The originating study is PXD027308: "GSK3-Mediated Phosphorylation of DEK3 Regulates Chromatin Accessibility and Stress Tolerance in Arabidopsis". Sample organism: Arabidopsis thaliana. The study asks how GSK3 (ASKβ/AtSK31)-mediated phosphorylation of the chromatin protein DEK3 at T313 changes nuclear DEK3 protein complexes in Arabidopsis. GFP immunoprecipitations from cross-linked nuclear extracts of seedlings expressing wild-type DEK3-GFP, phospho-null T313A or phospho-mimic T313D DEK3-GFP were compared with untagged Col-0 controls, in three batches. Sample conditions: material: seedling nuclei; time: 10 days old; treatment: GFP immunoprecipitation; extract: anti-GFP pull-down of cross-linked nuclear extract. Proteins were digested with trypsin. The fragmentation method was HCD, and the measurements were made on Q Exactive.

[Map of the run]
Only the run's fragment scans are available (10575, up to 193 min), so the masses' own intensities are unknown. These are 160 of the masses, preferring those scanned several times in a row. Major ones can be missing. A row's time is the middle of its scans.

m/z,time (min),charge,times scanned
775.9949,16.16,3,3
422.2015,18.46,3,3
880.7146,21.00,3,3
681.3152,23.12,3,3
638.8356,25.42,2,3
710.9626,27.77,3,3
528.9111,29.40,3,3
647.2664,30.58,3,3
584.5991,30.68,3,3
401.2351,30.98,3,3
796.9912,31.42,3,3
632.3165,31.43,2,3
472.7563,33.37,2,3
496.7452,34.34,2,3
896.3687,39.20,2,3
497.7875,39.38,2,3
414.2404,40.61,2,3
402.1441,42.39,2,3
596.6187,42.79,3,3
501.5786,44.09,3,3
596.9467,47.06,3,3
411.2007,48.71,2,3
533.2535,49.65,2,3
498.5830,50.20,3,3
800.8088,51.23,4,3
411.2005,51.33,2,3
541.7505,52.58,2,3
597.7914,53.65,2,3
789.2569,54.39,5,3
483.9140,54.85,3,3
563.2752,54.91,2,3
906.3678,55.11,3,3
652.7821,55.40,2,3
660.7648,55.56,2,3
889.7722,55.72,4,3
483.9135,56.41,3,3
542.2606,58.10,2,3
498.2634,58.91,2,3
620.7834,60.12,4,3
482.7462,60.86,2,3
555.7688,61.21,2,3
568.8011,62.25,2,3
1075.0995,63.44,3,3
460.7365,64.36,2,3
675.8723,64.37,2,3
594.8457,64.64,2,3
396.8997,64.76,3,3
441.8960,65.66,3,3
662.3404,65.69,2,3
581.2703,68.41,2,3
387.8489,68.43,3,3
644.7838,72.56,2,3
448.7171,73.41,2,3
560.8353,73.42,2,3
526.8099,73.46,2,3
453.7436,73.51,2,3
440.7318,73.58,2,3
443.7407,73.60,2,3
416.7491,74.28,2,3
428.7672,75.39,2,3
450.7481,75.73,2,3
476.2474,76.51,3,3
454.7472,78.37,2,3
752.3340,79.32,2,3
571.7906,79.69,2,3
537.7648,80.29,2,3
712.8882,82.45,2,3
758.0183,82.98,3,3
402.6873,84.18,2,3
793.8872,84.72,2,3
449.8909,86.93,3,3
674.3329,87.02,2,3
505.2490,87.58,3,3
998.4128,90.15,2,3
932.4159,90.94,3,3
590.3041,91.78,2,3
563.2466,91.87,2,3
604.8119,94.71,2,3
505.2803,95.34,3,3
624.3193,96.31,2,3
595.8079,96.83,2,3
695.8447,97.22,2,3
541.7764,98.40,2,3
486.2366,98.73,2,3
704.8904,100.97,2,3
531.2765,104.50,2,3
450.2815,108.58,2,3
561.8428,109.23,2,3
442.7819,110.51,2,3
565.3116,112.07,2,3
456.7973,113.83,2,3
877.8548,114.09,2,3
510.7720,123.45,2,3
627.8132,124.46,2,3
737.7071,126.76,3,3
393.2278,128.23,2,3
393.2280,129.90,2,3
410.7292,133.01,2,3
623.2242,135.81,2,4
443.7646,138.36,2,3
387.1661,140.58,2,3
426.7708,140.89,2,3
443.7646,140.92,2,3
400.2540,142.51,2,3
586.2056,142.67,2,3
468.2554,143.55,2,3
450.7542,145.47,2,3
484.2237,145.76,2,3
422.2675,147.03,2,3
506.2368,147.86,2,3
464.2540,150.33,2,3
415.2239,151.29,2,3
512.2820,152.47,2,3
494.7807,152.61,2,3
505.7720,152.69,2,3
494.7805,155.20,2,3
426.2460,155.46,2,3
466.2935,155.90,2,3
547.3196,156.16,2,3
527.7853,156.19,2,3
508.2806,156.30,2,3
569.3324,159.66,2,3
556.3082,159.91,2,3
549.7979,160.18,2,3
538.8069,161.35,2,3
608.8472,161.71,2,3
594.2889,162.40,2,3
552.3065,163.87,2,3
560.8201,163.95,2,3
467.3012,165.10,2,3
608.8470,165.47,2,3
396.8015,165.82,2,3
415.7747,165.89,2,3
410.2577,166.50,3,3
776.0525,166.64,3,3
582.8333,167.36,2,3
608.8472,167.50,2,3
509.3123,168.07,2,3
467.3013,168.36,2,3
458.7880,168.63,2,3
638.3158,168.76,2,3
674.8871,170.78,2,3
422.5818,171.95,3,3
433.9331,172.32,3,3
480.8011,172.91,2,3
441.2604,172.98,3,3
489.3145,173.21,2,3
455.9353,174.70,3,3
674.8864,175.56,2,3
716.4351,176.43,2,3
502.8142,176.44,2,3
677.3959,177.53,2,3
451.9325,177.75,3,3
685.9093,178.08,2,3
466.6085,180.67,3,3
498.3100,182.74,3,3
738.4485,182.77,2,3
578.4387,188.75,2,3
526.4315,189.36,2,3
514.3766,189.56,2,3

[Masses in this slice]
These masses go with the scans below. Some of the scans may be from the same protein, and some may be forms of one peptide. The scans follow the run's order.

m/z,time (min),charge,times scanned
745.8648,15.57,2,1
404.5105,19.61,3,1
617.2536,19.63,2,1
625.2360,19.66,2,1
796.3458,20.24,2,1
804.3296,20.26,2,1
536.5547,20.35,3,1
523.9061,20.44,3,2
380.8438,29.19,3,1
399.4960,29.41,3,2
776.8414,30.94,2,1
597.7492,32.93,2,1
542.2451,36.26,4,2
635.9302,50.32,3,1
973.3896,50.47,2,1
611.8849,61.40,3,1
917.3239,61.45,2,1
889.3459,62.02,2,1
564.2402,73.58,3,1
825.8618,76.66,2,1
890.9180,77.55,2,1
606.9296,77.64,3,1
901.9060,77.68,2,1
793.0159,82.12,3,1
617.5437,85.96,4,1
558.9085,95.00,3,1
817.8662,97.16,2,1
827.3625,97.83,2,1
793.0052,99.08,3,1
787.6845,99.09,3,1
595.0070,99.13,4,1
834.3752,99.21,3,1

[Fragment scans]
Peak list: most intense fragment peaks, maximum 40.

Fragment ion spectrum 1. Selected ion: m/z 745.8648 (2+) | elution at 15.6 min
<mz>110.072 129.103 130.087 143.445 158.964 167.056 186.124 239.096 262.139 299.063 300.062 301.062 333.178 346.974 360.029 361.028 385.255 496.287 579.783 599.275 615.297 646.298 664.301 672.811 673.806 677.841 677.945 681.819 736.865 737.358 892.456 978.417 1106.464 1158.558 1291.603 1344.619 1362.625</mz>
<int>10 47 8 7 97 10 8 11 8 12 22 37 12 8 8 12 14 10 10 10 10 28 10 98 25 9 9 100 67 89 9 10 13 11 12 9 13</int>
Peak annotations: 262.14 [y2 +DK] | 333.18 [y3 +A] | 599.28 [y5 +HE] | 1106.46 [y9] | 1291.60 [y11 +GK] | 646.30 [y11++] | 1362.63 [y12 +A] | 681.82 [y12++] | 385.26 [b4] | 892.46 [b8] | 1158.56 [b10 +HE] | 579.78 [b10++] | 615.30 [b11++ +A] | 1344.62 [b12 +D] | 672.81 [b12++] | 129.10 [y1-H2O] | 130.09 [y1-NH3] | 664.30 [b12-NH3++] | 736.87 [precursor-H2O++] | 737.36 [precursor-NH3++] | 186.12 [internal GK] | 110.07 [imm(H)]
Peptide: KAGKEDIQHEADK with a sodium ion in place of a proton (+21.982 Da); the site is not settled - 0.90
Source protein: DEK domain-containing chromatin-associated protein 3 (DEK3, Q9SUA1)

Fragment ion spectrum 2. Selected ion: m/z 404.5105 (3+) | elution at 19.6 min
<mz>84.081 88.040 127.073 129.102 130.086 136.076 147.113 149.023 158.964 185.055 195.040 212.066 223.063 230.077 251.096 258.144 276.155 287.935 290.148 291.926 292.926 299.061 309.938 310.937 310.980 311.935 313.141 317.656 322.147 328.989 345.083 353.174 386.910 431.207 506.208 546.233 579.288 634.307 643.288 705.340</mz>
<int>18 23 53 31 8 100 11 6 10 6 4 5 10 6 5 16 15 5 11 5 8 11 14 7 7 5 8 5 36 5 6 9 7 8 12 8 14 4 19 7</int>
Peak annotations: 147.11 [y1 +K] | 276.16 [y2 +E] | 506.21 [y4 +DD] | 634.31 [y5 +K] | 317.66 [y5++] | 705.34 [y6 +A] | 353.17 [y6++] | 230.08 [b2 +DN] | 129.10 [y1-H2O] | 130.09 [y1-NH3] | 258.14 [y2-H2O] | 212.07 [b2-H2O] | 88.04 [a1] | 84.08 [imm(K-NH3)] | 136.08 [imm(Y)]
Peptide: DNNYAKDDEK - 0.99
Source protein: DEK domain-containing chromatin-associated protein 3 (DEK3, Q9SUA1)

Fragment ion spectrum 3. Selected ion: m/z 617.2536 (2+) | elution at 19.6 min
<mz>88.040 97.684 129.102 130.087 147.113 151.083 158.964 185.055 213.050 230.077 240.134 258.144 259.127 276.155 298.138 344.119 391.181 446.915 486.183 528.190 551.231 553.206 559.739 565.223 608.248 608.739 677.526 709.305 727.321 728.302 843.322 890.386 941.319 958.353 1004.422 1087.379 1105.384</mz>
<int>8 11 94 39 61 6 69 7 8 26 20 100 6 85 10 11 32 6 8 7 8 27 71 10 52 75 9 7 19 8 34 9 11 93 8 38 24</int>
Compared with scan 2, the neutral mass is about 21.98 Da heavier. The peaks in common include scan 2's b2, y1 and y2. Moved by the same mass: that scan's y4 to 528.19, y6 to 727.32.
Peak annotations: 147.11 [y1 +K] | 276.16 [y2 +E] | 391.18 [y3 +D] | 528.19 [y4 +D[Cation:Na]] | 727.32 [y6 +AK] | 890.39 [y7 +Y] | 1004.42 [y8 +N] | 559.74 [y9++ +N] | 230.08 [b2 +DN] | 344.12 [b3 +N] | 843.32 [b7] | 958.35 [b8 +D] | 129.10 [y1-H2O] | 130.09 [y1-NH3] | 258.14 [y2-H2O] | 259.13 [y2-NH3] | 709.31 [y6-H2O] | 551.23 [y9-NH3++] | 213.05 [b2-NH3] | 941.32 [b8-NH3] | 88.04 [a1] | 608.25 [precursor-H2O++] | 608.74 [precursor-NH3++]
Peptide: DNNYAKDDEK with a sodium ion in place of a proton (+21.982 Da); the site is not settled - 0.90
Source protein: DEK domain-containing chromatin-associated protein 3 (DEK3, Q9SUA1)

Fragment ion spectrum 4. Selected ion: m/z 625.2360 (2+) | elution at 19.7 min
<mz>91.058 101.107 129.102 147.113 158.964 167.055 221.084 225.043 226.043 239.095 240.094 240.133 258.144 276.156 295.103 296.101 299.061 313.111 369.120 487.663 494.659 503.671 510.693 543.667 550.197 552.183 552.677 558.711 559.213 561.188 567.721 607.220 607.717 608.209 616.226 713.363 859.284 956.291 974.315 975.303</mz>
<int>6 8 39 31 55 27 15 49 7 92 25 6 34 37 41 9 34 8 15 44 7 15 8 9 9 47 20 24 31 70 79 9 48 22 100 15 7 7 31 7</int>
Peak annotations: none
Peptide: unassigned

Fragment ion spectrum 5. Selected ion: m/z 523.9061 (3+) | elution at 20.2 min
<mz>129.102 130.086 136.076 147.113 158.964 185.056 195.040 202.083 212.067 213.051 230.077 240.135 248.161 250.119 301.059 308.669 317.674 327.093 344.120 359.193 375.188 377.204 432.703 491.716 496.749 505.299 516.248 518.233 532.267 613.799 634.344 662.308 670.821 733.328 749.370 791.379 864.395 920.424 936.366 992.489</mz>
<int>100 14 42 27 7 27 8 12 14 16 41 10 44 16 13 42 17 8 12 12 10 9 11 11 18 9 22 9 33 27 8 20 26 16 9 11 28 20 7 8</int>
Compared with scan 2, the neutral mass is about 358.19 Da heavier. Recurring here: scan 2's b2 and y1. Shifted by that mass, divided by the ion's charge: that scan's y2 to 634.34 (y5 here), y4 to 864.40 (y7 here), y5 to 992.49 (y8 here), y5++ to 496.75 (y8++ here), y6++ to 532.27 (y9++ here).
Peak annotations: 147.11 [y1 +K] | 248.16 [y2 +T] | 377.20 [y3 +E] | 505.30 [y4 +K] | 634.34 [y5 +E] | 317.67 [y5++] | 749.37 [y6 +D] | 375.19 [y6++] | 864.40 [y7 +D] | 432.70 [y7++] | 992.49 [y8 +K] | 496.75 [y8++] | 532.27 [y9++ +A] | 613.80 [y10++ +Y] | 670.82 [y11++ +N] | 230.08 [b2 +DN] | 344.12 [b3 +N] | 936.37 [b8] | 129.10 [y1-H2O] | 130.09 [y1-NH3] | 359.19 [y3-H2O] | 308.67 [y5-H2O++] | 662.31 [y11-NH3++] | 212.07 [b2-H2O] | 213.05 [b2-NH3] | 327.09 [b3-NH3] | 202.08 [a2] | 518.23 [precursor-NH3+++] | 136.08 [imm(Y)]
Peptide: DNNYAKDDEKETK - 0.99
Source protein: DEK domain-containing chromatin-associated protein 3 (DEK3, Q9SUA1)

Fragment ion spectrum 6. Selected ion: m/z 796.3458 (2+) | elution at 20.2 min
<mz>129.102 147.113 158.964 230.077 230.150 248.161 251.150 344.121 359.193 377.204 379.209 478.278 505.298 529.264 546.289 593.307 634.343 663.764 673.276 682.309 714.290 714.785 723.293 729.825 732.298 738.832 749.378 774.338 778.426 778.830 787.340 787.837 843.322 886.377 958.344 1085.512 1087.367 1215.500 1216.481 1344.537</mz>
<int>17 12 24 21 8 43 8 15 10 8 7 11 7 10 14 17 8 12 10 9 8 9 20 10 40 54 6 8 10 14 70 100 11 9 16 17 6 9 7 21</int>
Against scan 5, this peptide measures about 21.98 Da heavier. Shared peaks include scan 5's b2, b3, y1, y2, y3, y4, y5 and y6. Moved by the same mass: scan 5's b8 to 958.34, y7 to 886.38.
Peak annotations: 147.11 [y1 +K] | 248.16 [y2 +T] | 377.20 [y3 +E] | 505.30 [y4 +K] | 634.34 [y5 +E] | 749.38 [y6 +D] | 886.38 [y7 +D[Cation:Na]] | 1085.51 [y9 +AK] | 738.83 [y12++ +NNY] | 230.08 [b2 +DN] | 344.12 [b3 +N] | 843.32 [b7] | 958.34 [b8 +D] | 1215.50 [b10 +EK] | 1344.54 [b11 +E] | 723.29 [b12++ +T] | 129.10 [y1-H2O] | 230.15 [y2-H2O] | 359.19 [y3-H2O] | 729.83 [y12-H2O++] | 663.76 [b11-H2O++] | 714.29 [b12-H2O++] | 714.79 [b12-NH3++] | 787.34 [precursor-H2O++] | 787.84 [precursor-NH3++]
Peptide: DNNYAKDDEKETK with a sodium ion in place of a proton (+21.982 Da); the site is not settled - 0.90
Source protein: DEK domain-containing chromatin-associated protein 3 (DEK3, Q9SUA1)

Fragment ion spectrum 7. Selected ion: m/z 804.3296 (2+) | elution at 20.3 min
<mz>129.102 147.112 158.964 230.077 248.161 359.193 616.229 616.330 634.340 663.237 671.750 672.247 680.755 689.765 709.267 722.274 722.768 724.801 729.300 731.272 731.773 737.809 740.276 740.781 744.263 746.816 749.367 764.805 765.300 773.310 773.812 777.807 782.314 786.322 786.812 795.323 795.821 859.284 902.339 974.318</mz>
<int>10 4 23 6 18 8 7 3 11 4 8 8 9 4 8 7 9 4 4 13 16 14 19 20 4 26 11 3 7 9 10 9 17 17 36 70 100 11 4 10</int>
Against scan 5, this peptide measures about 37.95 Da heavier. Recurring here: that scan's b2, y1, y2, y5 and y6. Shifted by that mass: that scan's b8 to 974.32, y7 to 902.34.
Peak annotations: 147.11 [y1 +K] | 248.16 [y2 +T] | 634.34 [y5 +EKE] | 749.37 [y6 +D] | 902.34 [y7 +D[Cation:Ca]] | 746.82 [y12++] | 230.08 [b2 +DN] | 859.28 [b7] | 974.32 [b8 +D] | 616.23 [b10++ +EK] | 680.76 [b11++ +E] | 731.27 [b12++ +T] | 129.10 [y1-H2O] | 359.19 [y3-H2O] | 616.33 [y5-H2O] | 737.81 [y12-H2O++] | 671.75 [b11-H2O++] | 672.25 [b11-NH3++] | 722.27 [b12-H2O++] | 722.77 [b12-NH3++] | 795.32 [precursor-H2O++] | 795.82 [precursor-NH3++] | 731.77 [b12++ 13C]
Peptide: DNNYAKDDEKETK with a calcium ion in place of two protons (+37.947 Da); the site is not settled - 0.90
Source protein: DEK domain-containing chromatin-associated protein 3 (DEK3, Q9SUA1)

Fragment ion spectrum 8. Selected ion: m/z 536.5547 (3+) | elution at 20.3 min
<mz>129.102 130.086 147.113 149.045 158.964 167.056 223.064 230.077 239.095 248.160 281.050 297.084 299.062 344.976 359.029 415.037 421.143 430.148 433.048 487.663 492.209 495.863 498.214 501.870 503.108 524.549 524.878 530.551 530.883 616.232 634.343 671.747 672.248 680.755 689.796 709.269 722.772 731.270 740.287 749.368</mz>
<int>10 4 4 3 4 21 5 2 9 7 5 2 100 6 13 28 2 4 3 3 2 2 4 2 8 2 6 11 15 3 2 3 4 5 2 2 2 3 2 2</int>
The same neutral mass as scan 7, in a different charge state and at about the same time. Recurring here: that scan's b2, b10++, b11++, b12++, y1, y2, y5 and y6.
Peak annotations: 147.11 [y1 +K] | 248.16 [y2 +T] | 634.34 [y5 +EKE] | 749.37 [y6 +D] | 689.80 [y11++] | 498.21 [y12+++ +N] | 230.08 [b2 +DN] | 430.15 [b7++] | 487.66 [b8++ +D] | 616.23 [b10++ +EK] | 680.76 [b11++ +E] | 731.27 [b12++ +T] | 129.10 [y1-H2O] | 130.09 [y1-NH3] | 421.14 [b7-H2O++] | 671.75 [b11-H2O++] | 530.55 [precursor-H2O+++] | 530.88 [precursor-NH3+++] | 672.25 [b11-H2O++ 13C]
Peptide: DNNYAKDDEKETK plus a calcium ion in place of two protons (+37.947 Da), site not determined - 0.90
Source protein: DEK domain-containing chromatin-associated protein 3 (DEK3, Q9SUA1)

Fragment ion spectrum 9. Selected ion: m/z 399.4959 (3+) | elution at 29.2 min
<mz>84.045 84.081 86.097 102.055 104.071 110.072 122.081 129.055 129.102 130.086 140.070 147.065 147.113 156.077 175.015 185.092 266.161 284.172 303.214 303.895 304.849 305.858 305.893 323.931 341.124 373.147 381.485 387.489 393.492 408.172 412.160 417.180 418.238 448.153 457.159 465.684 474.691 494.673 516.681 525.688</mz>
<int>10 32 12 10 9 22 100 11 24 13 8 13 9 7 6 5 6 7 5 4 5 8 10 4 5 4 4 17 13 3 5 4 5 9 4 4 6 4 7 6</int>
Peak annotations: none
Peptide: unidentified

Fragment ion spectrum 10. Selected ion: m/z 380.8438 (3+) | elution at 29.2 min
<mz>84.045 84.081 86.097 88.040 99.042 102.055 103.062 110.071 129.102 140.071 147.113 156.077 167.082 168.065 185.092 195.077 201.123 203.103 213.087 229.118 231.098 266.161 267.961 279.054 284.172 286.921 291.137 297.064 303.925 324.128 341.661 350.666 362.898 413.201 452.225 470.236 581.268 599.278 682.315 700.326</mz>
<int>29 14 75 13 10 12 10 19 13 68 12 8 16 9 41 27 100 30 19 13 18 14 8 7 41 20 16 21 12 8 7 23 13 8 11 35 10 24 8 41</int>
Peak annotations: 147.11 [y1 +K] | 284.17 [y2 +H] | 470.24 [y4 +AD] | 599.28 [y5 +E] | 700.33 [y6 +T] | 350.67 [y6++] | 231.10 [b2 +ET] | 129.10 [y1-H2O] | 266.16 [y2-H2O] | 452.23 [y4-H2O] | 581.27 [y5-H2O] | 291.14 [y5-H2O++] | 682.32 [y6-H2O] | 341.66 [y6-H2O++] | 213.09 [b2-H2O] | 102.06 [a1] | 203.10 [a2] | 324.13 [internal ADH] | 413.20 [internal TD[Dehydrated]IT] | 84.05 [imm(E-H2O)] | 84.08 [imm(K-NH3)] | 86.10 [imm(L/I)] | 88.04 [imm(D)] | 110.07 [imm(H)]
Peptide: ETD[Dehydrated]ITEADHK - 0.60 or ET[Dehydrated]DITEADHK - 0.20 or E[Dehydrated]TDITEADHK - 0.05
The site of the modification is ambiguous.
Source protein: DEK domain-containing chromatin-associated protein 3 (DEK3, Q9SUA1)

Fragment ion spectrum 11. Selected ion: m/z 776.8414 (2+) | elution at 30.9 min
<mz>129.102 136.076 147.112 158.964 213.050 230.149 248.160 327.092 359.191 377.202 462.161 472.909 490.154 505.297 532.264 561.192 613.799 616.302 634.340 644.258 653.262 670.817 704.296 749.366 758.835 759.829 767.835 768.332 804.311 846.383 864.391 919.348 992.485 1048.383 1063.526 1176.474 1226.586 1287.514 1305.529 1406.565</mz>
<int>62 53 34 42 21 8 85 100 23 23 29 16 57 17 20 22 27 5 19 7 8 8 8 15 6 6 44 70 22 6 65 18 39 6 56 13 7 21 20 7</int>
Against scan 5, the neutral mass is about 17.03 Da lighter. Shared peaks include scan 5's y4, y5, y6, y7, y8, y9++, y10++ and y11++. Moved by the same mass: scan 5's b2 to 213.05, b3 to 327.09, b8 to 919.35.
Peak annotations: 147.11 [y1 +K] | 248.16 [y2 +T] | 377.20 [y3 +E] | 505.30 [y4 +K] | 634.34 [y5 +E] | 749.37 [y6 +D] | 864.39 [y7 +D] | 992.49 [y8 +K] | 1063.53 [y9 +A] | 532.26 [y9++] | 1226.59 [y10 +Y] | 613.80 [y10++] | 670.82 [y11++ +N] | 213.05 [b2 +DN[Ammonia-loss]] | 327.09 [b3 +N] | 490.15 [b4 +Y] | 561.19 [b5 +A] | 804.31 [b7 +KD] | 919.35 [b8 +D] | 1048.38 [b9 +E] | 1176.47 [b10 +K] | 1305.53 [b11 +E] | 653.26 [b11++] | 1406.57 [b12 +T] | 129.10 [y1-H2O] | 230.15 [y2-H2O] | 359.19 [y3-H2O] | 846.38 [y7-H2O] | 1287.51 [b11-H2O] | 644.26 [b11-H2O++] | 462.16 [a4] | 767.84 [precursor-H2O++] | 768.33 [precursor-NH3++] | 136.08 [imm(Y)]
Peptide: DN[Ammonia-loss]NYAKDDEKETK - 0.70
Source protein: DEK domain-containing chromatin-associated protein 3 (DEK3, Q9SUA1), if the peptide is right

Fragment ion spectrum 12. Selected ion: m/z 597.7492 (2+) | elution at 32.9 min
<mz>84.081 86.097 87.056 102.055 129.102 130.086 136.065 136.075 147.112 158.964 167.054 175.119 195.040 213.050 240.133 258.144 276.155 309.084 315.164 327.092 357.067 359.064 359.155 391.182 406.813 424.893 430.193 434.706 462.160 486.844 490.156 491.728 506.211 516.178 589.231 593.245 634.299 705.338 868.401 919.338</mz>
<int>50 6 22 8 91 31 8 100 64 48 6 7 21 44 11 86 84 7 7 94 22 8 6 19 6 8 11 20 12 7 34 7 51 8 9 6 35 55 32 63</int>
Relative to scan 2, the neutral mass is about 17.03 Da lighter. Recurring here: that scan's y1, y2, y4, y5 and y6. Moved by the same mass: scan 2's b2 to 213.05.
Peak annotations: 147.11 [y1 +K] | 276.16 [y2 +E] | 391.18 [y3 +D] | 506.21 [y4 +D] | 634.30 [y5 +K] | 705.34 [y6 +A] | 868.40 [y7 +Y] | 434.71 [y7++] | 491.73 [y8++ +N] | 213.05 [b2 +DN[Ammonia-loss]] | 327.09 [b3 +N] | 490.16 [b4 +Y] | 919.34 [b8] | 129.10 [y1-H2O] | 130.09 [y1-NH3] | 258.14 [y2-H2O] | 195.04 [b2-H2O] | 309.08 [b3-H2O] | 516.18 [b9-NH3++] | 462.16 [a4] | 589.23 [precursor-NH3++] | 315.16 [internal AKD] | 359.16 [internal KDD] | 430.19 [internal AKDD] | 84.08 [imm(K-NH3)] | 87.06 [imm(N)] | 102.06 [imm(E)] | 136.08 [imm(Y)]
Peptide: DN[Ammonia-loss]NYAKDDEK - 0.75
Source protein: DEK domain-containing chromatin-associated protein 3 (DEK3, Q9SUA1), if the peptide is right

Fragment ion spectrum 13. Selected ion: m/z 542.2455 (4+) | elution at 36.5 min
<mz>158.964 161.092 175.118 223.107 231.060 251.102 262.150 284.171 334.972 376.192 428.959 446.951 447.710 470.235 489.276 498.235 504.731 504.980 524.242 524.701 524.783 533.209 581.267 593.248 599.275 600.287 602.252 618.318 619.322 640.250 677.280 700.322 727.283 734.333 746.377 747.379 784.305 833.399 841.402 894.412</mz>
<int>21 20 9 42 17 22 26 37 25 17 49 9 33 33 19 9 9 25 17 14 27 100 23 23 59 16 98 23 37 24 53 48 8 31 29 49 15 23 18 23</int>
Peak annotations: 284.17 [y2 +HK] | 470.24 [y4 +AD] | 599.28 [y5 +E] | 700.32 [y6 +T] | 231.06 [b2 +DD] | 677.28 [b10++] | 581.27 [y5-H2O]
Peptide: DDEK[Hex]ETKETDITEADHK - 0.20 or DDEKETK[Hex]ETDITEADHK - 0.10
The site of the modification is ambiguous.
Source protein: DEK domain-containing chromatin-associated protein 3 (DEK3, Q9SUA1), if the peptide is right

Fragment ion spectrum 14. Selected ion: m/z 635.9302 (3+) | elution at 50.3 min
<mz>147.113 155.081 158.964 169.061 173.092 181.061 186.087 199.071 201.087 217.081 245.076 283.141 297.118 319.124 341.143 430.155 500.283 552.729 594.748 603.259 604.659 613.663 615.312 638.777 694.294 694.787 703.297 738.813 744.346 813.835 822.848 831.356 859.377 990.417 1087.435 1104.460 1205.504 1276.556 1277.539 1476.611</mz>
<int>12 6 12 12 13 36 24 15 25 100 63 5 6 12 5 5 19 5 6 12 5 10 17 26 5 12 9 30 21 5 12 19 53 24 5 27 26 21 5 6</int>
Peak annotations: 147.11 [y1 +K] | 500.28 [y5] | 615.31 [y6 +D] | 744.35 [y7 +E] | 859.38 [y8 +D] | 990.42 [y9 +M] | 1104.46 [y10 +N] | 552.73 [y10++] | 1205.50 [y11 +T] | 603.26 [y11++] | 1276.56 [y12 +A] | 638.78 [y12++] | 703.30 [y13++ +E] | 1476.61 [y14 +A] | 738.81 [y14++] | 831.36 [y16++ +GQ] | 245.08 [b2 +DE] | 430.16 [b4 +GQ] | 1087.44 [y10-NH3] | 594.75 [y11-NH3++] | 694.29 [y13-H2O++] | 694.79 [y13-NH3++] | 822.85 [y16-NH3++] | 217.08 [a2] | 155.08 [internal AT-H2O] | 169.06 [internal AD[Dehydrated]] | 173.09 [internal AT] | 186.09 [internal GQ] | 201.09 [internal AE] | 283.14 [internal D[Dehydrated]GK]
Peptide: DEGQAEATNMDEDAD[Dehydrated]GKK - 0.80
Source protein: DEK domain-containing chromatin-associated protein 3 (DEK3, Q9SUA1), if the peptide is right

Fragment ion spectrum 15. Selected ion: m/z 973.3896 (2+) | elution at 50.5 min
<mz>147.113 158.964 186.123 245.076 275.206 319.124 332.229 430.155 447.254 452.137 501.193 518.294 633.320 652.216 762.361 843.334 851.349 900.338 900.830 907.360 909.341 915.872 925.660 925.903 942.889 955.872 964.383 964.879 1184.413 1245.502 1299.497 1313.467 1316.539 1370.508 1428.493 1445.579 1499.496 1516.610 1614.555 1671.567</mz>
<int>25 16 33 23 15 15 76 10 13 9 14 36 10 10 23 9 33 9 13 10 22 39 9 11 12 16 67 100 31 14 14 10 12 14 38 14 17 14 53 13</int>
Peak annotations: 147.11 [y1 +K] | 275.21 [y2 +K] | 332.23 [y3 +G] | 447.25 [y4 +D] | 518.29 [y5 +A] | 633.32 [y6 +D] | 762.36 [y7 +E] | 1245.50 [y11] | 1316.54 [y12 +A] | 1445.58 [y13 +E] | 1516.61 [y14 +A] | 851.35 [y16++ +GQ] | 915.87 [y17++ +E] | 245.08 [b2 +DE] | 430.16 [b4 +GQ] | 501.19 [b5 +A] | 1184.41 [b11] | 1313.47 [b12 +E] | 1428.49 [b13 +D] | 1614.56 [b15 +AD] | 1671.57 [b16 +G] | 900.34 [b17++ +K] | 1299.50 [y12-NH3] | 907.36 [y17-NH3++] | 964.38 [precursor-H2O++] | 964.88 [precursor-NH3++] | 186.12 [internal GK]
Peptide: DEGQAEATNMDEDADGKK + a sodium ion in place of a proton (+21.982 Da) (site open) - 0.90
Source protein: DEK domain-containing chromatin-associated protein 3 (DEK3, Q9SUA1)

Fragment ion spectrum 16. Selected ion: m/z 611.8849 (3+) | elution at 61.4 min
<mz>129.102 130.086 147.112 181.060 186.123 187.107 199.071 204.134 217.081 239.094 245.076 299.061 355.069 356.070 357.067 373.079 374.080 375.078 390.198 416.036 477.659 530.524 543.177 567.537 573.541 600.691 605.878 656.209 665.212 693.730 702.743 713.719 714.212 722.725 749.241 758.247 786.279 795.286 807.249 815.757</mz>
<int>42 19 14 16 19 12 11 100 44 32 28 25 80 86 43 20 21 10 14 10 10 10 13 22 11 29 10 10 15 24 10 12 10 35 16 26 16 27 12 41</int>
Peak annotations: 147.11 [y1 +K] | 204.13 [y2 +G] | 390.20 [y4 +AD] | 702.74 [y13++] | 795.29 [y15++ +GQ] | 530.52 [y15+++] | 573.54 [y16+++ +E] | 245.08 [b2 +DE] | 129.10 [y1-H2O] | 130.09 [y1-NH3] | 186.12 [y2-H2O] | 187.11 [y2-NH3] | 786.28 [y15-H2O++] | 217.08 [a2] | 605.88 [precursor-H2O+++]
Peptide: DEGQAEATNMDEDADGK, carrying a calcium ion in place of two protons (+37.947 Da) at an undetermined site - 0.40
Source protein: DEK domain-containing chromatin-associated protein 3 (DEK3, Q9SUA1), if the peptide is right

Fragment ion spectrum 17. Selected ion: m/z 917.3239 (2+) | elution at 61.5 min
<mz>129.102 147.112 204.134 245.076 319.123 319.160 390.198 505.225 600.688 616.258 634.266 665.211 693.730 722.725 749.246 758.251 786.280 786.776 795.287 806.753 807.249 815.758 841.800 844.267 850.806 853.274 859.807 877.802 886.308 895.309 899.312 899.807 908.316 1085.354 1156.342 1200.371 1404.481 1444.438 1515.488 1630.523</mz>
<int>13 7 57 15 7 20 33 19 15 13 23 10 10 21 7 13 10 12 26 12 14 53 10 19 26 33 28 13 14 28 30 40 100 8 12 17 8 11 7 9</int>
Relative to scan 15, the neutral mass is about 112.13 Da lighter. Shared peaks include that scan's b2 and y1. Shifted by that mass, divided by the ion's charge: scan 15's y14 to 1404.48 (y13 here), y16++ to 795.29 (y15++ here), y17++ to 859.81 (y16++ here).
Peak annotations: 147.11 [y1 +K] | 204.13 [y2 +G] | 319.16 [y3 +D] | 390.20 [y4 +A] | 505.23 [y5 +D] | 634.27 [y6 +E] | 1404.48 [y13] | 795.29 [y15++ +GQ] | 859.81 [y16++ +E] | 245.08 [b2 +DE] | 1085.35 [b10] | 1200.37 [b11 +D] | 1444.44 [b13 +ED] | 1515.49 [b14 +A] | 1630.52 [b15 +D] | 129.10 [y1-H2O] | 616.26 [y6-H2O] | 758.25 [y14-NH3++] | 786.28 [y15-H2O++] | 786.78 [y15-NH3++] | 850.81 [y16-H2O++] | 908.32 [precursor-H2O++]
Peptide: DEGQAEATNMDEDADGK with a calcium ion in place of two protons (+37.947 Da); the site is not settled - 0.90
Source protein: DEK domain-containing chromatin-associated protein 3 (DEK3, Q9SUA1)

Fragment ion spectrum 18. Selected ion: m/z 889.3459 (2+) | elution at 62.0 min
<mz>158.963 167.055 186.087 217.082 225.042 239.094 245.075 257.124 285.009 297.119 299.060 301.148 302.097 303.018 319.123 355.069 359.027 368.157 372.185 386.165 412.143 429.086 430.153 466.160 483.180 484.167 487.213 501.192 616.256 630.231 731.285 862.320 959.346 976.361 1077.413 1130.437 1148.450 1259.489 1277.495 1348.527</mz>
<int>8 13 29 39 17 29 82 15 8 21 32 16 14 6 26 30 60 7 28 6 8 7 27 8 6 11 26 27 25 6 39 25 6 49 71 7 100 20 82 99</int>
Relative to scan 15, this peptide measures about 168.09 Da lighter. The peaks in common include scan 15's b2, b4 and b5. Shifted by that mass: that scan's y11 to 1077.41 (y10 here), y12 to 1148.45 (y11 here), y13 to 1277.50 (y12 here), y14 to 1348.53 (y13 here).
Peak annotations: 301.15 [y3 +D[Dehydrated]GK] | 372.19 [y4 +A] | 487.21 [y5 +D] | 616.26 [y6 +E] | 731.29 [y7 +D] | 862.32 [y8 +M] | 976.36 [y9 +N] | 1077.41 [y10 +T] | 1148.45 [y11 +A] | 1277.50 [y12 +E] | 1348.53 [y13 +A] | 245.08 [b2 +DE] | 302.10 [b3 +G] | 430.15 [b4 +Q] | 501.19 [b5 +A] | 630.23 [b6 +E] | 959.35 [y9-NH3] | 1130.44 [y11-H2O] | 1259.49 [y12-H2O] | 412.14 [b4-H2O] | 483.18 [b5-H2O] | 484.17 [b5-NH3] | 217.08 [a2] | 186.09 [internal GQ] | 257.12 [internal GQA] | 386.17 [internal EGQA]
Peptide: DEGQAEATNMDEDAD[Dehydrated]GK - 0.85
Source protein: DEK domain-containing chromatin-associated protein 3 (DEK3, Q9SUA1)

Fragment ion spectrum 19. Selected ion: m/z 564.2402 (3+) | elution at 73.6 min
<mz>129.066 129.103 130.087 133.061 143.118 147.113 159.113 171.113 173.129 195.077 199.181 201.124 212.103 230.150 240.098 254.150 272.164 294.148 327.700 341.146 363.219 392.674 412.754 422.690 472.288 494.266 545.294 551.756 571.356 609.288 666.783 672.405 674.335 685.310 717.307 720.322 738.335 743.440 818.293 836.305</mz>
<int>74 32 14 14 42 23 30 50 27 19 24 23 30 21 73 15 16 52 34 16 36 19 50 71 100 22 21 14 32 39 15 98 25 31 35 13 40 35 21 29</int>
Peak annotations: 147.11 [y1 +K] | 294.15 [y2 +M[Oxidation]] | 494.27 [y4 +TV] | 609.29 [y5 +D] | 738.34 [y6 +E] | 666.78 [y12++] | 717.31 [y13++ +T] | 129.10 [y1-H2O] | 130.09 [y1-NH3] | 230.15 [y2-CH4SO] | 545.29 [y5-CH4SO] | 674.34 [y6-CH4SO] | 720.32 [y6-H2O] | 685.31 [y13-CH4SO++] | 240.10 [b2-H2O] | 341.15 [b3-H2O] | 836.31 [b8-H2O]
Peptide: EQTDDGVSVEDTVM[Oxidation]K + a sodium ion in place of a proton (+21.982 Da) (site open) - 0.90
Source protein: DEK domain-containing chromatin-associated protein 3 (DEK3, Q9SUA1)

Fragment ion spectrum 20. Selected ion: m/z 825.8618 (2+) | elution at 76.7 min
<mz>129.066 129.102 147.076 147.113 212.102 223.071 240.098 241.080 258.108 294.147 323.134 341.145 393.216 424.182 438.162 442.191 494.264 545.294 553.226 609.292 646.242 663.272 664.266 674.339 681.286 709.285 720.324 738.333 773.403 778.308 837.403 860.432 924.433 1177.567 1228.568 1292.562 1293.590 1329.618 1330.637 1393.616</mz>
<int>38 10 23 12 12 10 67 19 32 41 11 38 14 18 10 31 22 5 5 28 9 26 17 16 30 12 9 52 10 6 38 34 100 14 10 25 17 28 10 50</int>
Compared with scan 19, this peptide measures about 39.99 Da lighter. Recurring here: scan 19's y1, y2, y4, y5 and y6.
Peak annotations: 147.11 [y1 +K] | 294.15 [y2 +M[Oxidation]] | 393.22 [y3 +V] | 494.26 [y4 +T] | 609.29 [y5 +D] | 738.33 [y6 +E] | 837.40 [y7 +V] | 924.43 [y8 +S] | 1292.56 [y12] | 1393.62 [y13 +T] | 258.11 [b2 +EQ] | 129.10 [y1-H2O] | 545.29 [y5-CH4SO] | 674.34 [y6-CH4SO] | 720.32 [y6-H2O] | 773.40 [y7-CH4SO] | 860.43 [y8-CH4SO] | 1228.57 [y12-CH4SO] | 1329.62 [y13-CH4SO] | 240.10 [b2-H2O] | 241.08 [b2-NH3] | 341.15 [b3-H2O] | 438.16 [b4-H2O]
Peptide: EQTD[Dehydrated]DGVSVEDTVM[Oxidation]K - 0.75 or EQT[Dehydrated]DDGVSVEDTVM[Oxidation]K - 0.05 or EQTDD[Dehydrated]GVSVEDTVM[Oxidation]K - 0.05
The site of the modification is ambiguous.
Source protein: DEK domain-containing chromatin-associated protein 3 (DEK3, Q9SUA1)

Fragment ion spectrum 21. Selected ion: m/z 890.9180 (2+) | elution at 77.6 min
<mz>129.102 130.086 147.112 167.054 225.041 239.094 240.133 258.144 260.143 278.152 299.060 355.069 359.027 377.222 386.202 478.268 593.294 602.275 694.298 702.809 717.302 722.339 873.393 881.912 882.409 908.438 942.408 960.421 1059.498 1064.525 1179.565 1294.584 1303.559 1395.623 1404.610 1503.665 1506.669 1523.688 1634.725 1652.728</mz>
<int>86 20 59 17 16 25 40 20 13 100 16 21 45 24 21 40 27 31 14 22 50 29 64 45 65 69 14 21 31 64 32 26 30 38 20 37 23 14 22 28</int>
Peak annotations: 147.11 [y1 +K] | 278.15 [y2 +M] | 377.22 [y3 +V] | 478.27 [y4 +T] | 593.29 [y5 +D] | 722.34 [y6 +E] | 908.44 [y8 +SV] | 1064.53 [y10 +GV] | 1179.57 [y11 +D] | 1294.58 [y12 +D] | 1395.62 [y13 +T] | 1523.69 [y14 +Q] | 1652.73 [y15 +E] | 258.14 [b2 +KE] | 386.20 [b3 +Q] | 602.28 [b5 +TD] | 717.30 [b6 +D] | 873.39 [b8 +GV] | 960.42 [b9 +S] | 1059.50 [b10 +V] | 1303.56 [b12 +ED] | 1404.61 [b13 +T] | 702.81 [b13++] | 1503.67 [b14 +V] | 1634.73 [b15 +M] | 129.10 [y1-H2O] | 130.09 [y1-NH3] | 260.14 [y2-H2O] | 1506.67 [y14-NH3] | 240.13 [b2-H2O] | 942.41 [b9-H2O] | 694.30 [b13-NH3++] | 881.91 [precursor-H2O++] | 882.41 [precursor-NH3++]
Peptide: KEQTDDGVSVEDTVMK - 0.99
Source protein: DEK domain-containing chromatin-associated protein 3 (DEK3, Q9SUA1)

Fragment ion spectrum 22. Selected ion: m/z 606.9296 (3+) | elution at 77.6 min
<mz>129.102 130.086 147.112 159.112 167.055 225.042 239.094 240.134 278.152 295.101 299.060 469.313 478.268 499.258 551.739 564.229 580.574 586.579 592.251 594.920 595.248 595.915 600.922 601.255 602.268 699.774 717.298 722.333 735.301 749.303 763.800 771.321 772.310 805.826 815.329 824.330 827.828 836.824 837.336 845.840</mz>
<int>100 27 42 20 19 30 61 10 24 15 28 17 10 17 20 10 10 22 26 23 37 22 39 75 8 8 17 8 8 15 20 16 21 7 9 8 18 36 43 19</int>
Peak annotations: 147.11 [y1 +K] | 278.15 [y2 +M] | 478.27 [y4 +TV] | 551.74 [y10++] | 845.84 [y15++] | 564.23 [y15+++] | 602.27 [b5] | 717.30 [b6 +D] | 771.32 [b14++] | 836.82 [b15++ +M] | 129.10 [y1-H2O] | 130.09 [y1-NH3] | 772.31 [y14-H2O++] | 837.34 [y15-NH3++] | 240.13 [b2-H2O] | 827.83 [b15-H2O++] | 600.92 [precursor-H2O+++] | 601.26 [precursor-NH3+++]
Peptide: KEQTDDGVSVEDTVMK and a calcium ion in place of two protons (+37.947 Da), position not fixed by the fragments - 0.40
Source protein: DEK domain-containing chromatin-associated protein 3 (DEK3, Q9SUA1), if the peptide is right

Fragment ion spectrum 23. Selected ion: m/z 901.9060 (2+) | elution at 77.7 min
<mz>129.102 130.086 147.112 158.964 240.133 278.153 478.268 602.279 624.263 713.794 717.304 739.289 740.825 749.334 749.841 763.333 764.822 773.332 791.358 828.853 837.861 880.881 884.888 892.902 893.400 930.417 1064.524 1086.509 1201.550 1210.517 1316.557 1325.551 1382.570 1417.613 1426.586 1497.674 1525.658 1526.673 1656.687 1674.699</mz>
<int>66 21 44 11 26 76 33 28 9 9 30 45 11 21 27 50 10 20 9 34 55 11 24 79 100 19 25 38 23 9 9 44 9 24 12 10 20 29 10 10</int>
Against scan 21, this peptide measures about 21.98 Da heavier. Recurring here: scan 21's b5, b6, y1, y2 and y4. Shifted by that mass, divided by the ion's charge: that scan's b12 to 1325.55, b13 to 1426.59, b13++ to 713.79, b14 to 1525.66, b15 to 1656.69.
Peak annotations: 147.11 [y1 +K] | 278.15 [y2 +M] | 478.27 [y4 +TV] | 930.42 [y8] | 1086.51 [y10 +GV] | 1201.55 [y11 +D] | 1316.56 [y12 +D] | 1417.61 [y13 +T] | 773.33 [y14++ +Q] | 1674.70 [y15 +E] | 837.86 [y15++] | 602.28 [b5] | 717.30 [b6 +D] | 1210.52 [b11] | 1325.55 [b12 +D] | 1426.59 [b13 +T] | 713.79 [b13++] | 1525.66 [b14 +V] | 763.33 [b14++] | 1656.69 [b15 +M] | 828.85 [b15++] | 129.10 [y1-H2O] | 130.09 [y1-NH3] | 764.82 [y14-NH3++] | 240.13 [b2-H2O] | 892.90 [precursor-H2O++] | 893.40 [precursor-NH3++] | 1526.67 [b14 13C]
Peptide: KEQTDDGVSVEDTVMK + a sodium ion in place of a proton (+21.982 Da) (site open) - 0.90
Source protein: DEK domain-containing chromatin-associated protein 3 (DEK3, Q9SUA1)

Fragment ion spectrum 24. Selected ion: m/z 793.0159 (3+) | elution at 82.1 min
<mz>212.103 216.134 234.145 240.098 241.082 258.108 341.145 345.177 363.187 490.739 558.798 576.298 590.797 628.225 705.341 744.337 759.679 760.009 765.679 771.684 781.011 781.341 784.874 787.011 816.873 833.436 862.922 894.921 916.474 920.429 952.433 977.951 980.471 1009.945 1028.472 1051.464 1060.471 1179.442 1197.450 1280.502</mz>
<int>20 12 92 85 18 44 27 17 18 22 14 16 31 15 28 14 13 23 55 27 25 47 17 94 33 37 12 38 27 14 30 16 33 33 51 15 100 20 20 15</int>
Peak annotations: none
Peptide: none found

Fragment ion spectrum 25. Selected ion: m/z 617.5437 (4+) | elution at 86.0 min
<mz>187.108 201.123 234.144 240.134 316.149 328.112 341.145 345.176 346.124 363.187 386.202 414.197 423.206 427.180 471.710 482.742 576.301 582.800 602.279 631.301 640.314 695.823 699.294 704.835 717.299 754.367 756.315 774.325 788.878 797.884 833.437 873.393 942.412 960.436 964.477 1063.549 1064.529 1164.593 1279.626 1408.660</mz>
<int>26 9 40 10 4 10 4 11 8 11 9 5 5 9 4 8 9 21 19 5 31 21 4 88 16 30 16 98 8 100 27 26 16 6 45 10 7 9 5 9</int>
Against scan 21, this peptide measures about 686.32 Da heavier. The peaks in common include that scan's b3, b5, b6, b8 and b9. Shifted by that mass: scan 21's y1 to 833.44 (y7 here), y2 to 964.48 (y8 here), y3 to 1063.55 (y9 here), y4 to 1164.59 (y10 here), y5 to 1279.63 (y11 here).
Peak annotations: 234.14 [y2 +SK] | 363.19 [y3 +E] | 576.30 [y5 +NV] | 833.44 [y7 +KE] | 964.48 [y8 +M] | 482.74 [y8++] | 1063.55 [y9 +V] | 1164.59 [y10 +T] | 582.80 [y10++] | 1279.63 [y11 +D] | 640.31 [y11++] | 1408.66 [y12 +E] | 704.84 [y12++] | 754.37 [y13++ +V] | 797.88 [y14++ +S] | 386.20 [b3 +KEQ] | 602.28 [b5 +TD] | 717.30 [b6 +D] | 774.33 [b7 +G] | 873.39 [b8 +V] | 960.44 [b9 +S] | 345.18 [y3-H2O] | 695.82 [y12-H2O++] | 788.88 [y14-H2O++] | 240.13 [b2-H2O] | 699.29 [b6-H2O] | 756.32 [b7-H2O] | 942.41 [b9-H2O] | 471.71 [b9-H2O++] | 187.11 [internal VS] | 201.12 [internal TV] | 316.15 [internal SVE] | 328.11 [internal EDT-H2O] | 346.12 [internal EDT]
Peptide: KEQTDDGVSVEDTVMKENVESK - 0.99
Source protein: DEK domain-containing chromatin-associated protein 3 (DEK3, Q9SUA1)

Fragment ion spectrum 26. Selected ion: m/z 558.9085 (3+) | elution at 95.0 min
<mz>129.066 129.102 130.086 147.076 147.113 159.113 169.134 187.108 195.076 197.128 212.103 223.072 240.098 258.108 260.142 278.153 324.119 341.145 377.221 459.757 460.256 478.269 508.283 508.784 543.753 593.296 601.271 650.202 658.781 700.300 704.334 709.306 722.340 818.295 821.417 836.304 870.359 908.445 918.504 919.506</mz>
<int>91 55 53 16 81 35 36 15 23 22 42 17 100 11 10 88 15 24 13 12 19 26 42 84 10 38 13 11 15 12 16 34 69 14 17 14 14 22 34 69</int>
Relative to scan 19, this peptide measures about 16.00 Da lighter. Shared peaks include scan 19's y1. Shifted by that mass, divided by the ion's charge: that scan's y2 to 278.15, y4 to 478.27, y5 to 593.30, y6 to 722.34, y12++ to 658.78.
Peak annotations: 147.11 [y1 +K] | 278.15 [y2 +M] | 377.22 [y3 +V] | 478.27 [y4 +T] | 593.30 [y5 +D] | 722.34 [y6 +E] | 908.45 [y8 +SV] | 601.27 [y11++ +D[Cation:Na]GV] | 658.78 [y12++ +D] | 709.31 [y13++ +T] | 258.11 [b2 +EQ] | 129.10 [y1-H2O] | 130.09 [y1-NH3] | 260.14 [y2-H2O] | 460.26 [y4-H2O] | 704.33 [y6-H2O] | 700.30 [y13-H2O++] | 240.10 [b2-H2O] | 341.15 [b3-H2O] | 650.20 [b6-H2O] | 836.30 [b8-H2O] | 159.11 [internal VS-CO] | 187.11 [internal VS]
Peptide: EQTDDGVSVEDTVMK and a sodium ion in place of a proton (+21.982 Da), position not fixed by the fragments - 0.90
Source protein: DEK domain-containing chromatin-associated protein 3 (DEK3, Q9SUA1)

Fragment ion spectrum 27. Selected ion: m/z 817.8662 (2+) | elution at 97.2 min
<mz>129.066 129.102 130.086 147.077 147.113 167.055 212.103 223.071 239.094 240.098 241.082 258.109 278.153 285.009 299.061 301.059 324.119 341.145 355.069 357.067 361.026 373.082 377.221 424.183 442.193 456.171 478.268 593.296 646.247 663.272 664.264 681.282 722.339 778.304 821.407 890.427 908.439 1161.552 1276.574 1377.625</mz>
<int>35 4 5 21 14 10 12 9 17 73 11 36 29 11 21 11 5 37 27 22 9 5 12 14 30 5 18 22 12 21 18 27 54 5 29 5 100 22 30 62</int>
Against scan 26, the neutral mass is about 39.99 Da lighter. Shared peaks include that scan's b2, y1, y2, y3, y4, y5, y6 and y8.
Peak annotations: 147.11 [y1 +K] | 278.15 [y2 +M] | 377.22 [y3 +V] | 478.27 [y4 +T] | 593.30 [y5 +D] | 722.34 [y6 +E] | 821.41 [y7 +V] | 908.44 [y8 +S] | 1161.55 [y11 +D[Dehydrated]GV] | 1276.57 [y12 +D] | 1377.63 [y13 +T] | 258.11 [b2 +EQ] | 129.10 [y1-H2O] | 130.09 [y1-NH3] | 890.43 [y8-H2O] | 240.10 [b2-H2O] | 241.08 [b2-NH3] | 341.15 [b3-H2O] | 456.17 [b4-H2O]
Peptide: EQTDD[Dehydrated]GVSVEDTVMK - 0.85
Source protein: DEK domain-containing chromatin-associated protein 3 (DEK3, Q9SUA1)

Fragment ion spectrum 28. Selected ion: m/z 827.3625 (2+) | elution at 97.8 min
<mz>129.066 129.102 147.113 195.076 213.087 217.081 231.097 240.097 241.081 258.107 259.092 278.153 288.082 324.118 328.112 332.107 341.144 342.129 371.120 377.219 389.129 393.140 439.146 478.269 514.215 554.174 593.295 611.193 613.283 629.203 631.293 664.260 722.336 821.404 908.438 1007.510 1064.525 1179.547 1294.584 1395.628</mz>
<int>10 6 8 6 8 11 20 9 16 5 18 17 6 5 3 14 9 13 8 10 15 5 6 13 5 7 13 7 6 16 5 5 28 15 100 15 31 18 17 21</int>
Against scan 27, the neutral mass is about 18.99 Da heavier. Shared peaks include scan 27's y1, y2, y3, y4, y5, y6, y7 and y8.
Peak annotations: 147.11 [y1 +K] | 278.15 [y2 +M] | 377.22 [y3 +V] | 478.27 [y4 +T] | 593.30 [y5 +D] | 722.34 [y6 +E] | 821.40 [y7 +V] | 908.44 [y8 +S] | 1007.51 [y9 +V] | 1064.53 [y10 +G] | 1179.55 [y11 +D] | 1294.58 [y12 +D] | 1395.63 [y13 +T] | 259.09 [b2 +EQ[Deamidated]] | 129.10 [y1-H2O] | 241.08 [b2-H2O] | 342.13 [b3-H2O] | 629.20 [b6-H2O] | 231.10 [a2] | 217.08 [internal TD] | 288.08 [internal DDG] | 332.11 [internal TDD] | 389.13 [internal TDDG]
Peptide: EQ[Deamidated]TDDGVSVEDTVMK - 0.85
Source protein: DEK domain-containing chromatin-associated protein 3 (DEK3, Q9SUA1)

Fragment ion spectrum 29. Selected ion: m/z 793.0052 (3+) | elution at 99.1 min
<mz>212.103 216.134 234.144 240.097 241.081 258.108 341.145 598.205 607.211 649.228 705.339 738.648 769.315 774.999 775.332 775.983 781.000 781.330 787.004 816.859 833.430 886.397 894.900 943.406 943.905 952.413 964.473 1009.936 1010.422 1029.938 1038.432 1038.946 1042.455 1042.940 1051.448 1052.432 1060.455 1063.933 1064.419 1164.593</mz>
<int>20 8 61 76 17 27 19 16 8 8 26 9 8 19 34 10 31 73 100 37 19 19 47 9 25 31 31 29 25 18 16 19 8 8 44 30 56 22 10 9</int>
Against scan 25, the neutral mass is about 90.15 Da lighter. Shared peaks include that scan's y2, y7, y8 and y10.
Peak annotations: 234.14 [y2 +SK] | 705.34 [y6] | 833.43 [y7 +K] | 964.47 [y8 +M] | 1164.59 [y10 +TV] | 816.86 [y14++] | 894.90 [y16++ +GV] | 952.41 [y17++ +D] | 1009.94 [y18++ +D] | 258.11 [b2 +EQ] | 216.13 [y2-H2O] | 886.40 [y16-NH3++] | 943.41 [y17-H2O++] | 943.91 [y17-NH3++] | 1051.45 [y19-H2O++] | 240.10 [b2-H2O] | 241.08 [b2-NH3] | 341.15 [b3-H2O] | 1063.93 [b19-NH3++] | 787.00 [precursor-H2O+++]
Peptide: EQTDDGVSVEDTVMKENVESK with a calcium ion in place of two protons (+37.947 Da); the site is not settled - 0.90
Source protein: DEK domain-containing chromatin-associated protein 3 (DEK3, Q9SUA1)

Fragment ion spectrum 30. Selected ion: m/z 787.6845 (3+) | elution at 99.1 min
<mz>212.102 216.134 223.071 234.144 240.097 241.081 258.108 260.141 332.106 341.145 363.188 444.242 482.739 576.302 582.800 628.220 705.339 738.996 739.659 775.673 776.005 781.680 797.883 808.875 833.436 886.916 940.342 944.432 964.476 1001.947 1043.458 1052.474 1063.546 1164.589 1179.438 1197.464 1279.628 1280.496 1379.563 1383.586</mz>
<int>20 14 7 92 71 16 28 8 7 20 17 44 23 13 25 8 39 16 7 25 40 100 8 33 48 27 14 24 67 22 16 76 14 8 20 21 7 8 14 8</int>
Compared with scan 26, this peptide measures about 686.33 Da heavier. Recurring here: that scan's b2. Shifted by that mass: that scan's y1 to 833.44 (y7 here), y2 to 964.48 (y8 here), y3 to 1063.55 (y9 here), y4 to 1164.59 (y10 here), y5 to 1279.63 (y11 here).
Peak annotations: 234.14 [y2 +SK] | 363.19 [y3 +E] | 576.30 [y5 +NV] | 705.34 [y6 +E] | 833.44 [y7 +K] | 964.48 [y8 +M] | 482.74 [y8++] | 1063.55 [y9 +V] | 1164.59 [y10 +T] | 582.80 [y10++] | 1279.63 [y11 +D] | 808.88 [y14++ +SVE[Cation:Na]] | 886.92 [y16++ +GV] | 944.43 [y17++ +D] | 1001.95 [y18++ +D] | 1052.47 [y19++ +T] | 258.11 [b2 +EQ] | 1197.46 [b11] | 216.13 [y2-H2O] | 444.24 [y4-H2O] | 1043.46 [y19-H2O++] | 240.10 [b2-H2O] | 241.08 [b2-NH3] | 341.15 [b3-H2O] | 628.22 [b6-H2O] | 1179.44 [b11-H2O] | 1280.50 [b12-H2O] | 1379.56 [b13-H2O] | 781.68 [precursor-H2O+++] | 260.14 [internal MK] | 332.11 [internal TDD]
Peptide: EQTDDGVSVEDTVMKENVESK + a sodium ion in place of a proton (+21.982 Da) (site open) - 0.90
Source protein: DEK domain-containing chromatin-associated protein 3 (DEK3, Q9SUA1)

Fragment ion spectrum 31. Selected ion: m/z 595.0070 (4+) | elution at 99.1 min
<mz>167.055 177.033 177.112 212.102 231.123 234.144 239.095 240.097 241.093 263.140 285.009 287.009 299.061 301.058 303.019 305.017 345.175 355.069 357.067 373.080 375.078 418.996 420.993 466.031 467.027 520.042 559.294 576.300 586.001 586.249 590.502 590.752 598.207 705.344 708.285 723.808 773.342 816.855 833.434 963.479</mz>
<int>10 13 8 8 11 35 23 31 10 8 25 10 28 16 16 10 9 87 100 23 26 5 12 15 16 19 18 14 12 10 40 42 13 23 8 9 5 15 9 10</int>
Peak annotations: 234.14 [y2 +SK] | 576.30 [y5 +NVE] | 705.34 [y6 +E] | 833.43 [y7 +K] | 723.81 [y12++] | 773.34 [y13++ +V] | 816.86 [y14++ +S] | 345.18 [y3-H2O] | 240.10 [b2-H2O] | 590.50 [precursor-H2O++++] | 590.75 [precursor-NH3++++]
Peptide: EQTDDGVSVEDTVMKENVESK with a calcium ion in place of two protons (+37.947 Da); the site is not settled - 0.40
Source protein: DEK domain-containing chromatin-associated protein 3 (DEK3, Q9SUA1), if the peptide is right

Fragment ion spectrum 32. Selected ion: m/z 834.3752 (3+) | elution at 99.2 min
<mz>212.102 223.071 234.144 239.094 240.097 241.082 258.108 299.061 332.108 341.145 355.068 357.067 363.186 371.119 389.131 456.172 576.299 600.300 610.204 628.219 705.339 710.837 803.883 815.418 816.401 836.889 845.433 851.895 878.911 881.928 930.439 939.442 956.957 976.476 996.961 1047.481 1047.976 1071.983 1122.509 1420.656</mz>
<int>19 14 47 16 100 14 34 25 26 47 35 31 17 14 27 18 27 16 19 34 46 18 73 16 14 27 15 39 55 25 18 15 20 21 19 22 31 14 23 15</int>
Peak annotations: none
Peptide: no reliable match

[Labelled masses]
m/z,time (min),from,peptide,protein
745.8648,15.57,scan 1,"KAGKEDIQHEADK plus a sodium ion in place of a proton (+21.982 Da), site not determined",DEK3
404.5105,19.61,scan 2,DNNYAKDDEK,DEK3
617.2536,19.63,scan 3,"DNNYAKDDEK and a sodium ion in place of a proton (+21.982 Da), position not fixed by the fragments",DEK3
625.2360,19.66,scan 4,unknown,-
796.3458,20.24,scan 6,DNNYAKDDEKETK with a sodium ion in place of a proton (+21.982 Da); the site is not settled,DEK3
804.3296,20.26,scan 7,DNNYAKDDEKETK with a calcium ion in place of two protons (+37.947 Da) (unlocalised),DEK3
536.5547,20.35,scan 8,DNNYAKDDEKETK + a calcium ion in place of two protons (+37.947 Da) (site open),DEK3
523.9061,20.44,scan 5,DNNYAKDDEKETK,DEK3
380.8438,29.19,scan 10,ETD[Dehydrated]ITEADHK (site uncertain),DEK3
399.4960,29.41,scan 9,unknown,-
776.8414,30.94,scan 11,DN[Ammonia-loss]NYAKDDEKETK (uncertain),"DEK3, if the peptide is right"
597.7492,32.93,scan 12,DN[Ammonia-loss]NYAKDDEK (uncertain),"DEK3, if the peptide is right"
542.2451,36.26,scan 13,DDEK[Hex]ETKETDITEADHK (only a guess),"DEK3, if the peptide is right"
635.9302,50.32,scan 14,DEGQAEATNMDEDAD[Dehydrated]GKK (uncertain),"DEK3, if the peptide is right"
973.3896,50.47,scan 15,"DEGQAEATNMDEDADGKK, carrying a sodium ion in place of a proton (+21.982 Da) at an undetermined site",DEK3
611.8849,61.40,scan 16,"DEGQAEATNMDEDADGK plus a calcium ion in place of two protons (+37.947 Da), site not determined (only a guess)","DEK3, if the peptide is right"
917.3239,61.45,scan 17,"DEGQAEATNMDEDADGK, carrying a calcium ion in place of two protons (+37.947 Da) at an undetermined site",DEK3
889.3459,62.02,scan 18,DEGQAEATNMDEDAD[Dehydrated]GK,DEK3
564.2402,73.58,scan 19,EQTDDGVSVEDTVM[Oxidation]K with a sodium ion in place of a proton (+21.982 Da); the site is not settled,DEK3
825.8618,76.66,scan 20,EQTD[Dehydrated]DGVSVEDTVM[Oxidation]K (site uncertain),DEK3
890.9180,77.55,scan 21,KEQTDDGVSVEDTVMK,DEK3
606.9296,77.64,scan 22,"KEQTDDGVSVEDTVMK, carrying a calcium ion in place of two protons (+37.947 Da) at an undetermined site (only a guess)","DEK3, if the peptide is right"
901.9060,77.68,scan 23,"KEQTDDGVSVEDTVMK plus a sodium ion in place of a proton (+21.982 Da), site not determined",DEK3
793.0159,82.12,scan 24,unknown,-
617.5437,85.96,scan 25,KEQTDDGVSVEDTVMKENVESK,DEK3
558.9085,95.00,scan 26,EQTDDGVSVEDTVMK with a sodium ion in place of a proton (+21.982 Da); the site is not settled,DEK3
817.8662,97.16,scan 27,EQTDD[Dehydrated]GVSVEDTVMK,DEK3
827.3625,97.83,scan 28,EQ[Deamidated]TDDGVSVEDTVMK,DEK3
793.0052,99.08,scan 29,"EQTDDGVSVEDTVMKENVESK, carrying a calcium ion in place of two protons (+37.947 Da) at an undetermined site",DEK3
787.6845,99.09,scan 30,"EQTDDGVSVEDTVMKENVESK and a sodium ion in place of a proton (+21.982 Da), position not fixed by the fragments",DEK3
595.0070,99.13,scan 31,EQTDDGVSVEDTVMKENVESK with a calcium ion in place of two protons (+37.947 Da); the site is not settled (only a guess),"DEK3, if the peptide is right"
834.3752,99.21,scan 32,unknown,-

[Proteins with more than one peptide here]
- Scans 1, 2, 3, 5, 6, 7, 8, 10, 15, 17, 18, 19, 20, 21, 23, 25, 26, 27, 28, 29 and 30: 10 peptides of DEK domain-containing chromatin-associated protein 3 (DEK3, Q9SUA1). These scans cover residues 95-169 of its 763 residues. Scans 11, 12, 13, 14, 16, 22 and 31 may belong here too.